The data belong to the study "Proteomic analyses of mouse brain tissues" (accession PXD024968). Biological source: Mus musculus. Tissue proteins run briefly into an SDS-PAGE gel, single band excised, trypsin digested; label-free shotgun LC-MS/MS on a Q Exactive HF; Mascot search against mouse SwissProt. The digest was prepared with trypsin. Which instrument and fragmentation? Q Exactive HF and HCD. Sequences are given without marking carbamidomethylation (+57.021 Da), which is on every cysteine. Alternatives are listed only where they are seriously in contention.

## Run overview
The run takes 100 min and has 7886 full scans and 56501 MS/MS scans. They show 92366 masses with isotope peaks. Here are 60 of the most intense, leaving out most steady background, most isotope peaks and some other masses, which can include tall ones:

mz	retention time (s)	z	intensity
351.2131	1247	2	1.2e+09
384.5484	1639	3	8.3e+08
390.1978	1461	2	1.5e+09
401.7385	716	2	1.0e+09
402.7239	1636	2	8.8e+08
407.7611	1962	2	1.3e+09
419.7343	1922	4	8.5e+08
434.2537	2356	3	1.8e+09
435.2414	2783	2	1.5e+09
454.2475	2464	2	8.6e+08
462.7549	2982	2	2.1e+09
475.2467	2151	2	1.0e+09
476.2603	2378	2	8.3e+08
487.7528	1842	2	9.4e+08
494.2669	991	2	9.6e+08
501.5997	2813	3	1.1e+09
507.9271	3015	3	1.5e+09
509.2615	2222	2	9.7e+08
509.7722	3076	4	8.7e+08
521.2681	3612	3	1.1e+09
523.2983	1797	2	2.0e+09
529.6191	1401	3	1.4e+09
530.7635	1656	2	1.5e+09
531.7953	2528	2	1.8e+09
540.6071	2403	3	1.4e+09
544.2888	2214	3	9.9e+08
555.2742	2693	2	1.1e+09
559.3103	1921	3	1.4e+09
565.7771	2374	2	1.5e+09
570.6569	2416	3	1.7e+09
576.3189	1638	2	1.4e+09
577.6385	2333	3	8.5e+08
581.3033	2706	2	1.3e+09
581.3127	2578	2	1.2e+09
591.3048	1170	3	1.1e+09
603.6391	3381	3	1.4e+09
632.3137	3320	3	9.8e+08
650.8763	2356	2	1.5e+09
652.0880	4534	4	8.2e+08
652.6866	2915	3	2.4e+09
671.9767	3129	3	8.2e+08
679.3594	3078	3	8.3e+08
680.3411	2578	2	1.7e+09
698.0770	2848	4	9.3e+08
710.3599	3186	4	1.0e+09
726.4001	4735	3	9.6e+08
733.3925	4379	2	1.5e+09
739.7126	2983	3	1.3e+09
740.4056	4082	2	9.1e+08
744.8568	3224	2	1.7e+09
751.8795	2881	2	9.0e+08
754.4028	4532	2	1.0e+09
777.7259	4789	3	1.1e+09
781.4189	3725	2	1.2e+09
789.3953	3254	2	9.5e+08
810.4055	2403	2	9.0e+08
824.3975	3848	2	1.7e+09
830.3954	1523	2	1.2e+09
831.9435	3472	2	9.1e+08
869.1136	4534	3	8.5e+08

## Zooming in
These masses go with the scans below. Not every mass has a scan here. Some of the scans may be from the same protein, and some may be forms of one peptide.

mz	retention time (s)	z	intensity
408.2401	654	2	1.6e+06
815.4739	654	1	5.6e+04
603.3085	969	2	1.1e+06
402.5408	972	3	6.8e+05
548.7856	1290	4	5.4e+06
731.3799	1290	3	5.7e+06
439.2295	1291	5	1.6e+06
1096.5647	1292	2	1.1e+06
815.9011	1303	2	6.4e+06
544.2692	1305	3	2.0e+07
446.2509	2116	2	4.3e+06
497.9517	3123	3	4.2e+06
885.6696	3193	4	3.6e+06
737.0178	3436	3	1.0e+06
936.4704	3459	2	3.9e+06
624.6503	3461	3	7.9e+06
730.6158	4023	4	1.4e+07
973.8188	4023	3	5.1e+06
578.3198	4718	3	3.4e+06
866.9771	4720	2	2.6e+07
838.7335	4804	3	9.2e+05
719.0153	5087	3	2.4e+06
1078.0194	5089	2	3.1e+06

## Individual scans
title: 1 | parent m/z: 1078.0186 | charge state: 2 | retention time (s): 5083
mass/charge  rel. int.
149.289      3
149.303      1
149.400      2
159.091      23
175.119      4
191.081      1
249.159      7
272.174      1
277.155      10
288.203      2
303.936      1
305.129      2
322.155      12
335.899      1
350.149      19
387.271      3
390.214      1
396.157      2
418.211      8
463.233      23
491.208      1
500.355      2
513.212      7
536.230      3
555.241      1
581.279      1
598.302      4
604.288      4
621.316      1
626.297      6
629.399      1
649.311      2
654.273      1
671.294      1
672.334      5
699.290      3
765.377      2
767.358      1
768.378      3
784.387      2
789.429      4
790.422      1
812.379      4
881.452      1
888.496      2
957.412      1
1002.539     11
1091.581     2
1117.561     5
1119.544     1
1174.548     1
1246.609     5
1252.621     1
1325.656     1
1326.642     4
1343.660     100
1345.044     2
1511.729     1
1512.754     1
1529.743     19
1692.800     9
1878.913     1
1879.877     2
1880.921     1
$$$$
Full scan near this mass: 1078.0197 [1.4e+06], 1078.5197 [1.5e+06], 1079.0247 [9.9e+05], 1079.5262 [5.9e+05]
Proposed sequence: IYWYWPEDNVCELVIR [high, 99%]
Explained peaks: 1343.660 -> y(11)+; 159.091 -> imm(W); 463.233 -> b(3)+; 1529.743 -> y(12)+; 350.149 -> internal YW; 322.155 -> internal YW-CO; 1002.539 -> y(8)+; 277.155 -> b(2)+; 1692.800 -> y(13)+; 249.159 -> a(2)+; 513.212 -> internal YWY; 626.297 -> b(4)+; 672.334 -> y(11)++; 1117.561 -> y(9)+; 1246.609 -> y(10)+; 812.379 -> b(5)+; 789.429 -> y(6)+; 175.119 -> y(1)+; 598.302 -> a(4)+; 1326.642 -> y(11)-NH3+; 536.230 -> internal WYW; 699.290 -> internal YWYW; 387.271 -> y(3)+; 500.355 -> y(4)+; 288.203 -> y(2)+; 765.377 -> y(12)++; 888.496 -> y(7)+; 629.399 -> y(5)+; 1325.656 -> y(11)-H2O+; 1511.729 -> y(12)-H2O+; 555.241 -> internal PEDNV

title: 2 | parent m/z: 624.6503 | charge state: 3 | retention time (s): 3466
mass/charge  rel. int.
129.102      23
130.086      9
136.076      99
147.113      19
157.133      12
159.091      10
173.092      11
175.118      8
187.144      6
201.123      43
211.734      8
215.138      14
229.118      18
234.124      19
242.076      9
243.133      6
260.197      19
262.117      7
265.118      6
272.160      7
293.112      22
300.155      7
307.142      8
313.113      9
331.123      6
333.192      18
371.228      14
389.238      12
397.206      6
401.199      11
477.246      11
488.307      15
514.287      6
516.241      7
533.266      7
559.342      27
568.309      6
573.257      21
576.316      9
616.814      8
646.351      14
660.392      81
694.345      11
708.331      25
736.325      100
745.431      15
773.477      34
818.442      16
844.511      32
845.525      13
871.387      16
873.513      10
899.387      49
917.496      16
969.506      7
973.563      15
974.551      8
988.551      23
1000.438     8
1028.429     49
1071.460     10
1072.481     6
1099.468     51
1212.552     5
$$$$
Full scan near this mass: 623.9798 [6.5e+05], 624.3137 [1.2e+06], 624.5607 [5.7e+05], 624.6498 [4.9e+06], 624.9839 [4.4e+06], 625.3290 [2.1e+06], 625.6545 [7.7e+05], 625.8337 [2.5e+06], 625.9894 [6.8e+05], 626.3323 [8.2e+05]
Proposed sequence: RTEEGYYEAITAVELK [high, 99%]
Explained peaks: 736.325 -> b(6)+; 136.076 -> imm(Y); 660.392 -> y(6)+; 1099.468 -> b(9)+; 1028.429 -> b(8)+; 899.387 -> b(7)+; 201.123 -> internal VE-CO; 773.477 -> y(7)+; 844.511 -> y(8)+; 559.342 -> y(5)+; 708.331 -> a(6)+; 129.102 -> y(1)-H2O+; 293.112 -> internal YE; 573.257 -> b(5)+; 147.113 -> y(1)+; 260.197 -> y(2)+; 229.118 -> internal VE; 871.387 -> a(7)+; 488.307 -> y(4)+; 973.563 -> y(9)+; 215.138 -> internal IT; 371.228 -> y(3)-H2O+; 389.238 -> y(3)+; 173.092 -> internal TA; 130.086 -> y(1)-NH3+; 1000.438 -> a(8)+; 272.160 -> internal TAV; 300.155 -> internal AVE; 516.241 -> b(4)+; 187.144 -> internal IT-CO; 243.133 -> internal EL; 265.118 -> internal YE-CO; 1212.552 -> b(10)+

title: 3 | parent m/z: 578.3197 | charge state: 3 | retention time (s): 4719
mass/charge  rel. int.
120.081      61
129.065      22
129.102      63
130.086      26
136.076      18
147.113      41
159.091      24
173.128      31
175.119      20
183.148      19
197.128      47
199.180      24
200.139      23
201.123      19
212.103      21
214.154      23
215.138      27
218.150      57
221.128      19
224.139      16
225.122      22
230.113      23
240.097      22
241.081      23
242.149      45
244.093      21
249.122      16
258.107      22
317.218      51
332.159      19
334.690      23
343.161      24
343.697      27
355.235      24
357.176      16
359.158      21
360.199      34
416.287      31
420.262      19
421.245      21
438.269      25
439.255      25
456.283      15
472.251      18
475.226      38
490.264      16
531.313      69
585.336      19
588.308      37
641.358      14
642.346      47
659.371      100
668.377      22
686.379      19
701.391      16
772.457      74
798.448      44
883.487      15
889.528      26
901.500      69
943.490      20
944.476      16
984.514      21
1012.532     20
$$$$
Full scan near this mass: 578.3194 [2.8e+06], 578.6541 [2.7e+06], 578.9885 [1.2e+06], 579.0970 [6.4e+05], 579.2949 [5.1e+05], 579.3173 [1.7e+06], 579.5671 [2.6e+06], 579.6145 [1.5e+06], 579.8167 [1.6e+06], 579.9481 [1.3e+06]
Proposed sequence: QLITFTQELQDVVAK [high, 99%]
Explained peaks: 659.371 -> y(6)+; 772.457 -> y(7)+; 901.500 -> y(8)+; 531.313 -> y(5)+; 129.102 -> y(1)-H2O+; 120.081 -> imm(F); 218.150 -> y(2)+; 317.218 -> y(3)+; 197.128 -> internal IT-H2O; 642.346 -> y(6)-NH3+; 242.149 -> b(2)+; 147.113 -> y(1)+; 416.287 -> y(4)+; 215.138 -> internal IT; 130.086 -> y(1)-NH3+; 439.255 -> b(4)-NH3+; 438.269 -> b(4)-H2O+; 355.235 -> b(3)+; 343.161 -> internal QDV; 214.154 -> a(2)+; 230.113 -> internal TQ; 200.139 -> y(2)-H2O+; 240.097 -> internal QE-H2O; 258.107 -> internal QE; 225.122 -> b(2)-NH3+; 244.093 -> internal QD; 359.158 -> internal TQE; 212.103 -> internal TQ-H2O; 1012.532 -> y(9)-NH3+; 943.490 -> b(8)-H2O+; 221.128 -> internal TF-CO; 585.336 -> b(5)-H2O+; 201.123 -> y(2)-NH3+; 224.139 -> b(2)-H2O+; 944.476 -> b(8)-NH3+; 249.122 -> internal TF; 357.176 -> internal LQD; 883.487 -> y(8)-H2O+; 456.283 -> b(4)+; 641.358 -> y(6)-H2O+

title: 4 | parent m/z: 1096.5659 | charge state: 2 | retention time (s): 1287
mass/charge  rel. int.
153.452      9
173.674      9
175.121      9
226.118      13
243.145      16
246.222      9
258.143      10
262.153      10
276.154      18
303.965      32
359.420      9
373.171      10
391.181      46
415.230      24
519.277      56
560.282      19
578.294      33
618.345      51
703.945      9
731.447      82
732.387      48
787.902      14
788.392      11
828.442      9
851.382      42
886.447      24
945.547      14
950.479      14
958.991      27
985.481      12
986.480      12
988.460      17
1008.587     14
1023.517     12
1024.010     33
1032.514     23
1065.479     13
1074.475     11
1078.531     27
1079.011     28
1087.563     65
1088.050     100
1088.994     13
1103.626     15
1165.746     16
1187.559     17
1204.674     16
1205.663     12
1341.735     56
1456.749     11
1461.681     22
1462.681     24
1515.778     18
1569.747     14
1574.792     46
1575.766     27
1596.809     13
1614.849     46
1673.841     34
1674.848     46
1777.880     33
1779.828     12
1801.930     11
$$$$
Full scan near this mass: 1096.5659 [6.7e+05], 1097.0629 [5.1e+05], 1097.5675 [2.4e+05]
Proposed sequence: ATNKYGTDHTSATLIVKDEK [high, 99%]
Explained peaks: 1088.050 -> p-NH3++; 1087.563 -> p-H2O++; 1341.735 -> y(12)+; 519.277 -> y(4)+; 618.345 -> y(5)+; 1574.792 -> b(15)+; 1614.849 -> y(15)+; 391.181 -> y(3)+; 1674.848 -> b(16)+ M+1; 851.382 -> b(8)+; 1673.841 -> b(16)+; 578.294 -> b(5)+; 1777.880 -> y(16)+; 958.991 -> b(18)++; 1462.681 -> b(14)+ M+1; 415.230 -> b(4)+; 1461.681 -> b(14)+; 560.282 -> b(5)-H2O+; 276.154 -> y(2)+; 988.460 -> b(9)+; 243.145 -> internal NK; 1204.674 -> y(11)+; 1103.626 -> y(10)+; 950.479 -> b(18)-NH3++; 945.547 -> y(8)+; 787.902 -> b(15)++; 1596.809 -> y(15)-H2O+; 1023.517 -> b(19)++; 1456.749 -> y(13)+; 1801.930 -> b(17)+; 373.171 -> y(3)-H2O+; 258.143 -> y(2)-H2O+

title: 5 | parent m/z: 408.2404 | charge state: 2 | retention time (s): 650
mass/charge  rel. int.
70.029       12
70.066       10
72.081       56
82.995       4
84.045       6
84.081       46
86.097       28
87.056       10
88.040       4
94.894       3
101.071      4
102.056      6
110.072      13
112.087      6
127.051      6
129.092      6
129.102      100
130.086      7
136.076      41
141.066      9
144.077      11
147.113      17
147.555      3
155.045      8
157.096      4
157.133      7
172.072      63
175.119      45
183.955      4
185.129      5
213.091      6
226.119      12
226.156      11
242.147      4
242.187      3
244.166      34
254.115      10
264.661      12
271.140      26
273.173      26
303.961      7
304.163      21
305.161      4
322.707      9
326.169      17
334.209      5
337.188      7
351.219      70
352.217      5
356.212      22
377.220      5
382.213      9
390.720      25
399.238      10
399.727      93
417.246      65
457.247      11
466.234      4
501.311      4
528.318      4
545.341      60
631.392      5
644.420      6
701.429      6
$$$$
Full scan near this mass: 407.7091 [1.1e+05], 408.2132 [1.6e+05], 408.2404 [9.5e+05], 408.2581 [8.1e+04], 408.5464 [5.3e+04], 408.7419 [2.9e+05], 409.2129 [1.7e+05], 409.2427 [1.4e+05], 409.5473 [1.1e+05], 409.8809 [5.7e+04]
Proposed sequence: NGVKIER [high, 99%]
Explained peaks: 129.102 -> internal GV-CO; 399.727 -> p-NH3++; 351.219 -> y(6)++; 417.246 -> y(3)+; 172.072 -> b(2)+; 545.341 -> y(4)+; 72.081 -> imm(V); 84.081 -> imm(K-NH3); 175.119 -> y(1)+; 86.097 -> imm(L/I); 271.140 -> b(3)+; 273.173 -> y(4)++; 304.163 -> y(2)+; 264.661 -> y(4)-NH3++; 144.077 -> a(2)+; 87.056 -> a(1)+; 399.238 -> b(4)+; 254.115 -> b(3)-NH3+; 322.707 -> y(5)++; 382.213 -> b(4)-NH3+; 155.045 -> b(2)-NH3+; 112.087 -> imm(R-NH3); 84.045 -> imm(E-H2O); 102.056 -> imm(E); 701.429 -> y(6)+; 157.096 -> internal GV; 528.318 -> y(4)-NH3+; 242.187 -> internal KI

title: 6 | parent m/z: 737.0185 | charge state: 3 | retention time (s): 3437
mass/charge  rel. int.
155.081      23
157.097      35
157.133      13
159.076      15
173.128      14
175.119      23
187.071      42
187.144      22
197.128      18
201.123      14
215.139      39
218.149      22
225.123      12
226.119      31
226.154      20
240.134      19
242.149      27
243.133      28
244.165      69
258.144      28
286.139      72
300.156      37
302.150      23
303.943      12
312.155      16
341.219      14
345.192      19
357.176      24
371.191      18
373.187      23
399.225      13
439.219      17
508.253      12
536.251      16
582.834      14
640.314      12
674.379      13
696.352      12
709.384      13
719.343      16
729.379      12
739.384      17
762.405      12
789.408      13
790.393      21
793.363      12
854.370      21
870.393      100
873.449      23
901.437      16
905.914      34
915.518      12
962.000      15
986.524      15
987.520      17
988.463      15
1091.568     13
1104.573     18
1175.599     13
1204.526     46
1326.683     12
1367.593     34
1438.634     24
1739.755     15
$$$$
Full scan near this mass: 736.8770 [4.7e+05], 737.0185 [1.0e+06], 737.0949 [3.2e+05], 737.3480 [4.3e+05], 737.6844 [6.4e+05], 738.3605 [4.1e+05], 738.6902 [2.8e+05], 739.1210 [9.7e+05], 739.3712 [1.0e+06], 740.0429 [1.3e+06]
Proposed sequence: VGEIAPGFAYSEYEKEYEK [high, 99%]
Explained peaks: 870.393 -> y(14)++; 286.139 -> b(3)+; 1204.526 -> y(9)+; 300.156 -> internal GEI; 157.097 -> b(2)+; 1367.593 -> y(10)+; 905.914 -> y(15)++; 226.119 -> internal APG; 258.144 -> a(3)+; 1438.634 -> y(11)+; 373.187 -> internal APGF; 302.150 -> internal PGF; 371.191 -> internal GEIA; 439.219 -> y(3)+; 536.251 -> internal PGFAY; 988.463 -> y(7)+; 1739.755 -> y(14)+; 399.225 -> b(4)+; 696.352 -> y(5)+; 793.363 -> y(12)++

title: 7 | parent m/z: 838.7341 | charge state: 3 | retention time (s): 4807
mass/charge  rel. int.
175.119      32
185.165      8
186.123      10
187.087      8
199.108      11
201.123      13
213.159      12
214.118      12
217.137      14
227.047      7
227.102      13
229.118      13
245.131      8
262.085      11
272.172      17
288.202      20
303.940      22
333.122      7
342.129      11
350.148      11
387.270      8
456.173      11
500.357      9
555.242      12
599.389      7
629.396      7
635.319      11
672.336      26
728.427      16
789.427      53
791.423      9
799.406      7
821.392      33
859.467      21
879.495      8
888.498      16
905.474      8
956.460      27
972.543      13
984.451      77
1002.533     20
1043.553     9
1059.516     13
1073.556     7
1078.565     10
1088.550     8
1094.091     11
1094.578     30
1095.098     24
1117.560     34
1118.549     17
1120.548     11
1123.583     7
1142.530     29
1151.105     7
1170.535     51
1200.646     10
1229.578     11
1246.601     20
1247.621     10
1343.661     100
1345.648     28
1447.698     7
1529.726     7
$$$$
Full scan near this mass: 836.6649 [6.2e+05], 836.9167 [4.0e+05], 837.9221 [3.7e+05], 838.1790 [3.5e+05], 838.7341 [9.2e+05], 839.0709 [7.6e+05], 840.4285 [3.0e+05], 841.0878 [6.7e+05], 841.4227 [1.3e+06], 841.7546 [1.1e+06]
Proposed sequence: SDRIYWYWPEDNVCELVIR as its M+1 isotope [high, 99%]
Explained peaks: 1343.661 -> y(11)+; 984.451 -> b(7)+; 789.427 -> y(6)+; 1170.535 -> b(8)+; 1117.560 -> y(9)+; 821.392 -> b(6)+; 175.119 -> y(1)+; 956.460 -> a(7)+; 672.336 -> y(11)++; 288.202 -> y(2)+; 1246.601 -> y(10)+; 1002.533 -> y(8)+; 888.498 -> y(7)+; 227.102 -> internal PE; 213.159 -> internal LV; 214.118 -> internal NV; 555.242 -> internal PEDNV; 1229.578 -> y(10)-NH3+; 456.173 -> internal PEDN; 199.108 -> internal PE-CO; 342.129 -> internal PED; 350.148 -> internal YW; 635.319 -> b(5)+; 186.123 -> internal NV-CO; 500.357 -> y(4)+; 387.270 -> y(3)+; 185.165 -> internal LV-CO; 629.396 -> y(5)+; 1529.726 -> y(12)+

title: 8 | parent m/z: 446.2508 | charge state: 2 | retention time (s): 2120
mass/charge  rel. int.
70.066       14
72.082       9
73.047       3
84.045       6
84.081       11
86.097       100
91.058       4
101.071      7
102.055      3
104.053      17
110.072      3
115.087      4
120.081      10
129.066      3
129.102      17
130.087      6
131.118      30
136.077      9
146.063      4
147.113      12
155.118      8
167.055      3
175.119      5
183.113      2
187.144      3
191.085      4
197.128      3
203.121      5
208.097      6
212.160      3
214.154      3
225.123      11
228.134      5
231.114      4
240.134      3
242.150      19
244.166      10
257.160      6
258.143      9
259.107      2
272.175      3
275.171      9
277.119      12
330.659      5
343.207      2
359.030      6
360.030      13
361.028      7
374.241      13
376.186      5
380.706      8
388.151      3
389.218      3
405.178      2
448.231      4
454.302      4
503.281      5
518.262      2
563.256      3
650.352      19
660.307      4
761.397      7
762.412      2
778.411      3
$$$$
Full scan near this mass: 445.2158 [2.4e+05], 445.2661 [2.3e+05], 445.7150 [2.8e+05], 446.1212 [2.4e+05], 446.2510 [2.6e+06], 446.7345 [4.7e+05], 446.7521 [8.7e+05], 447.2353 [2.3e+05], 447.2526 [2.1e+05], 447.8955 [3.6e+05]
Proposed sequence: LQFEVQK [high, 99%]
Explained peaks: 86.097 -> imm(L/I); 650.352 -> y(5)+; 242.150 -> b(2)+; 129.102 -> y(1)-H2O+; 374.241 -> y(3)+; 277.119 -> internal FE; 147.113 -> y(1)+; 225.123 -> b(2)-NH3+; 84.081 -> imm(K-NH3); 120.081 -> imm(F); 275.171 -> y(2)+; 72.082 -> imm(V); 258.143 -> y(2)-NH3+; 380.706 -> y(6)-H2O++; 101.071 -> imm(Q); 257.160 -> y(2)-H2O+; 84.045 -> imm(E-H2O); 130.087 -> y(1)-NH3+; 228.134 -> internal VQ; 503.281 -> y(4)+; 376.186 -> internal FEV; 102.055 -> imm(E); 389.218 -> b(3)+; 778.411 -> y(6)+; 214.154 -> a(2)+; 405.178 -> internal QFE; 518.262 -> b(4)+; 259.107 -> internal FE-H2O

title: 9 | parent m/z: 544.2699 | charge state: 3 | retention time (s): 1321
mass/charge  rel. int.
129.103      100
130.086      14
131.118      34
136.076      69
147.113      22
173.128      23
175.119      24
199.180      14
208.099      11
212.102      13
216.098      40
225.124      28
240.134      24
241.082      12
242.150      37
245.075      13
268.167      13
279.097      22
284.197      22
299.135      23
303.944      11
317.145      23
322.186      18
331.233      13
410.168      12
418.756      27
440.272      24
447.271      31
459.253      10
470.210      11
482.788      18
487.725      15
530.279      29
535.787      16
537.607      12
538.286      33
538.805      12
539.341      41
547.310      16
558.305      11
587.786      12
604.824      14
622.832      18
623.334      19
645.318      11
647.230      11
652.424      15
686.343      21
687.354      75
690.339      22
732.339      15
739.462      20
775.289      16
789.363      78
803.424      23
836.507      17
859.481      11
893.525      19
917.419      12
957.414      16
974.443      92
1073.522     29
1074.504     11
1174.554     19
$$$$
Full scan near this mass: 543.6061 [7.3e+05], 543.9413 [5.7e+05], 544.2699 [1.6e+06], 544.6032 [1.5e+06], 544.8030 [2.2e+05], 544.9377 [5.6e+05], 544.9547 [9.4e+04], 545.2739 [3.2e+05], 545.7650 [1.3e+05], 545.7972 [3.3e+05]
Proposed sequence: IQSQTVGQGSDAHFR [high, 99%]
Explained peaks: 974.443 -> y(9)+; 789.363 -> y(7)+; 242.150 -> b(2)+; 530.279 -> y(4)+; 1073.522 -> y(10)+; 225.124 -> b(2)-NH3+; 175.119 -> y(1)+; 299.135 -> internal SQT-H2O; 317.145 -> internal SQT; 1174.554 -> y(11)+; 322.186 -> y(2)+; 957.414 -> y(9)-NH3+; 732.339 -> y(6)+; 487.725 -> y(9)++; 917.419 -> y(8)+; 587.786 -> y(11)++; 645.318 -> y(5)+; 459.253 -> y(3)+
Likely co-fragmented peptide: QEYDEAGPSIVHRK (3+), giving 147.113 -> y(1)+; 440.272 -> y(3)+; 539.341 -> y(4)+; 652.424 -> y(5)+; 836.507 -> y(7)+; 893.525 -> y(8)+

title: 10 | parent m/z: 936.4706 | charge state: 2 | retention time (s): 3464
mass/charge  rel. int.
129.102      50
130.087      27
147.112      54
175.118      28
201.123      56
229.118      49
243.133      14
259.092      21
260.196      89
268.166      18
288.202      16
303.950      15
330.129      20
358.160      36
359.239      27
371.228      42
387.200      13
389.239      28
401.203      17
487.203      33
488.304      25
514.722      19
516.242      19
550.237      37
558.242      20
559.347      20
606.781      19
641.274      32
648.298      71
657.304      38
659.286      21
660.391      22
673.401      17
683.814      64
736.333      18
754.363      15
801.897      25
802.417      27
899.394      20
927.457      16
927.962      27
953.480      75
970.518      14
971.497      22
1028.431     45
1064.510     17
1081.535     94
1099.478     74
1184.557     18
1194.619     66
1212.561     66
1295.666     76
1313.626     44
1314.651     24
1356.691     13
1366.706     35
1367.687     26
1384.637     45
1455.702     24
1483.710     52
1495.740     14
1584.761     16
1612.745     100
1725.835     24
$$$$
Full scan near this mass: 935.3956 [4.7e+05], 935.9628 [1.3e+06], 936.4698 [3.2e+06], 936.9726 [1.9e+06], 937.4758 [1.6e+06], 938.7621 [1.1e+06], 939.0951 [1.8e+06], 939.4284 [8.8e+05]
Same neutral mass as scan 2, in a different charge state and at about the same time. Shared peaks include scan 2's b(9)+, b(10)+, y(1)+, y(2)+, y(3)+, y(4)+, y(5)+ and y(6)+.
Proposed sequence: RTEEGYYEAITAVELK [high, 99%]
Explained peaks: 1612.745 -> b(14)+; 260.196 -> y(2)+; 1099.478 -> b(9)+; 648.298 -> b(11)-H2O++; 1212.561 -> b(10)+; 683.814 -> b(12)-H2O++; 201.123 -> internal VE-CO; 147.112 -> y(1)+; 1483.710 -> b(13)+; 129.102 -> y(1)-H2O+; 229.118 -> internal VE; 1384.637 -> b(12)+; 1028.431 -> b(8)+; 1313.626 -> b(11)+; 371.228 -> y(3)-H2O+; 657.304 -> b(11)++; 550.237 -> b(9)++; 389.239 -> y(3)+; 927.962 -> p-NH3++; 130.087 -> y(1)-NH3+; 488.304 -> y(4)+; 1725.835 -> b(15)+; 660.391 -> y(6)+; 259.092 -> internal EE; 899.394 -> b(7)+; 559.347 -> y(5)+; 606.781 -> b(10)++; 514.722 -> b(8)++; 516.242 -> b(4)+; 1184.557 -> a(10)+; 736.333 -> b(6)+; 401.203 -> internal TAVE; 927.457 -> p-H2O++; 1584.761 -> a(14)+; 243.133 -> internal EL; 387.200 -> b(3)+; 1356.691 -> y(12)+

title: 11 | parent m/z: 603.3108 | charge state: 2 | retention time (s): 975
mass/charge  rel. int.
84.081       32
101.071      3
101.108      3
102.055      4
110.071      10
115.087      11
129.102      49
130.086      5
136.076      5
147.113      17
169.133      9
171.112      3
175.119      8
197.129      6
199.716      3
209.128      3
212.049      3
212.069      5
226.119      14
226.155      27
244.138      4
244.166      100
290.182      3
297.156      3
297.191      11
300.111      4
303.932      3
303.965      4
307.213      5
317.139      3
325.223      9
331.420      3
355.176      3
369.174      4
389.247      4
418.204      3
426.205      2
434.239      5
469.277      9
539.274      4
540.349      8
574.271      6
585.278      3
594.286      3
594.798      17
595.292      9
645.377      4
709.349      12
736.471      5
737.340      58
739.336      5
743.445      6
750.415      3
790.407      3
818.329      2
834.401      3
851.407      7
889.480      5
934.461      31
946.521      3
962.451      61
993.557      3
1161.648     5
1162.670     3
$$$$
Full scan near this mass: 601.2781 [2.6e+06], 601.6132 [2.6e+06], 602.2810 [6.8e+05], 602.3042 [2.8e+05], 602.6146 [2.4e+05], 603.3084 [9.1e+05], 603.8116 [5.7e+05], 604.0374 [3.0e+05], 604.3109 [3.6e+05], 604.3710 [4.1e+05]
Proposed sequence: CRVTGYPQPK [high, 99%]
Explained peaks: 244.166 -> y(2)+; 962.451 -> b(8)+; 737.340 -> b(6)+; 129.102 -> y(1)-H2O+; 84.081 -> imm(K-NH3); 934.461 -> a(8)+; 226.155 -> y(2)-H2O+; 594.798 -> p-NH3++; 147.113 -> y(1)+; 226.119 -> internal PQ; 709.349 -> a(6)+; 469.277 -> y(4)+; 574.271 -> b(5)+; 136.076 -> imm(Y); 130.086 -> y(1)-NH3+; 889.480 -> y(8)+; 369.174 -> b(6)++; 300.111 -> b(2)-NH3+; 101.108 -> imm(K); 790.407 -> y(7)+; 317.139 -> b(2)+; 101.071 -> imm(Q)

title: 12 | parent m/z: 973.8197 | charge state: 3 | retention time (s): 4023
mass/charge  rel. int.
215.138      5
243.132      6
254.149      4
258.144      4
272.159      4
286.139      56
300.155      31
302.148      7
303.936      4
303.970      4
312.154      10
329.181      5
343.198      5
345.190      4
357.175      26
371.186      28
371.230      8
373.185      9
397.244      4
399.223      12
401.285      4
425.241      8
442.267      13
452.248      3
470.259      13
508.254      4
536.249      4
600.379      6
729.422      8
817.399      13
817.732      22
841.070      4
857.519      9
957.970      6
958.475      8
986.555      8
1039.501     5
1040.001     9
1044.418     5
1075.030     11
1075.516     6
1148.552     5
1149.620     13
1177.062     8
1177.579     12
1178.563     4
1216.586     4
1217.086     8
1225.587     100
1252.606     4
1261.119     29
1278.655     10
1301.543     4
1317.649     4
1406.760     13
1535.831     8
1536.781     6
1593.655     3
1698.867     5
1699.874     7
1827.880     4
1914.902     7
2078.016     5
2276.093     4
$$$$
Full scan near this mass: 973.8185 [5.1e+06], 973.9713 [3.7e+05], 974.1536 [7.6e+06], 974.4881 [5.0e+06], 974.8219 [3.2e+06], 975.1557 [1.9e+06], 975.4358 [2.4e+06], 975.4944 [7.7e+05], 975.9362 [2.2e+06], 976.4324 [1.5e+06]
Relative to scan 6, this peptide measures about 710.40 Da heavier. The peaks in common include that scan's b(3)+ and b(4)+. Shifted by that mass, divided by the ion's charge: scan 6's y(3)+ to 1149.620 (y(9)+ here), y(5)+ to 1406.760 (y(11)+ here), y(7)+ to 1698.867 (y(13)+ here), y(10)+ to 2078.016 (y(16)+ here), y(12)++ to 1148.552 (y(18)++ here).
Proposed sequence: VGEIAPGFAYSEYEKEYEKEQALIR [high, 99%]
Explained peaks: 1225.587 -> y(20)++; 286.139 -> b(3)+; 300.155 -> internal GEI; 1261.119 -> y(21)++; 442.267 -> a(5)+; 1406.760 -> y(11)+; 1149.620 -> y(9)+; 470.259 -> b(5)+; 399.223 -> b(4)+; 1075.030 -> y(17)++; 1278.655 -> y(10)+; 1040.001 -> y(16)++ M+1; 373.185 -> internal APGF; 857.519 -> y(7)+; 1217.086 -> y(20)-NH3++; 986.555 -> y(8)+; 1177.062 -> y(19)++; 729.422 -> y(6)+; 958.475 -> y(15)++ M+1; 302.148 -> internal PGF; 1699.874 -> y(13)+ M+1; 600.379 -> y(5)+; 243.132 -> internal EI; 957.970 -> y(15)++; 215.138 -> internal EI-CO; 1039.501 -> y(16)++; 2078.016 -> y(16)+; 1698.867 -> y(13)+; 1148.552 -> y(18)++; 536.249 -> internal PGFAY; 1317.649 -> y(22)++; 401.285 -> y(3)+; 1252.606 -> y(21)-NH3++; 258.144 -> a(3)+; 1216.586 -> y(20)-H2O++; 1827.880 -> y(14)+; 452.248 -> b(5)-H2O+

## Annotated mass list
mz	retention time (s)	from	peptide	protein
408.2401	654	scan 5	NGVKIER	Ttn
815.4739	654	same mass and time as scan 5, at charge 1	NGVKIER	Ttn
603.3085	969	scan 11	CRVTGYPQPK	Ttn
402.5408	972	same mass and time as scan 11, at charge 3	CRVTGYPQPK	Ttn
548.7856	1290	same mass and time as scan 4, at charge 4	ATNKYGTDHTSATLIVKDEK	Ttn
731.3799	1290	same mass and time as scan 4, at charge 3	ATNKYGTDHTSATLIVKDEK	Ttn
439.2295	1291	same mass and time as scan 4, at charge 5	ATNKYGTDHTSATLIVKDEK	Ttn
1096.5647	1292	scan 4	ATNKYGTDHTSATLIVKDEK	Ttn
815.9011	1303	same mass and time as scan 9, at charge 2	IQSQTVGQGSDAHFR	Ttn
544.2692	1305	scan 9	IQSQTVGQGSDAHFR	Ttn
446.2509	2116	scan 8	LQFEVQK	Ttn
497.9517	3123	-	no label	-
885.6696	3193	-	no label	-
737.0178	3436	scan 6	VGEIAPGFAYSEYEKEYEK	Ttn
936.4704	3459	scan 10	RTEEGYYEAITAVELK	Ttn
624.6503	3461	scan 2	RTEEGYYEAITAVELK	Ttn
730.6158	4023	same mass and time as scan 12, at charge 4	VGEIAPGFAYSEYEKEYEKEQALIR	Ttn
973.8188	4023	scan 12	VGEIAPGFAYSEYEKEYEKEQALIR	Ttn
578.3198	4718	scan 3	QLITFTQELQDVVAK	Ttn
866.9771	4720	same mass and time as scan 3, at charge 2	QLITFTQELQDVVAK	Ttn
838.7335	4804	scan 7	SDRIYWYWPEDNVCELVIR as its M+1 isotope	Ttn
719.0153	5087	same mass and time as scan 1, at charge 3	IYWYWPEDNVCELVIR	Ttn
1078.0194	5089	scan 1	IYWYWPEDNVCELVIR	Ttn

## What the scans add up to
- Scans 1, 2, 3, 4, 5, 6, 7, 8, 9, 10, 11 and 12: 11 peptides of Titin (Ttn, A2ASS6). These scans cover residues 1204-1228, 1785-1804, 1868-1877, 1963-1969, 2010-2025, 2090-2104, 2120-2145 and 2178-2192 of its 35213 residues.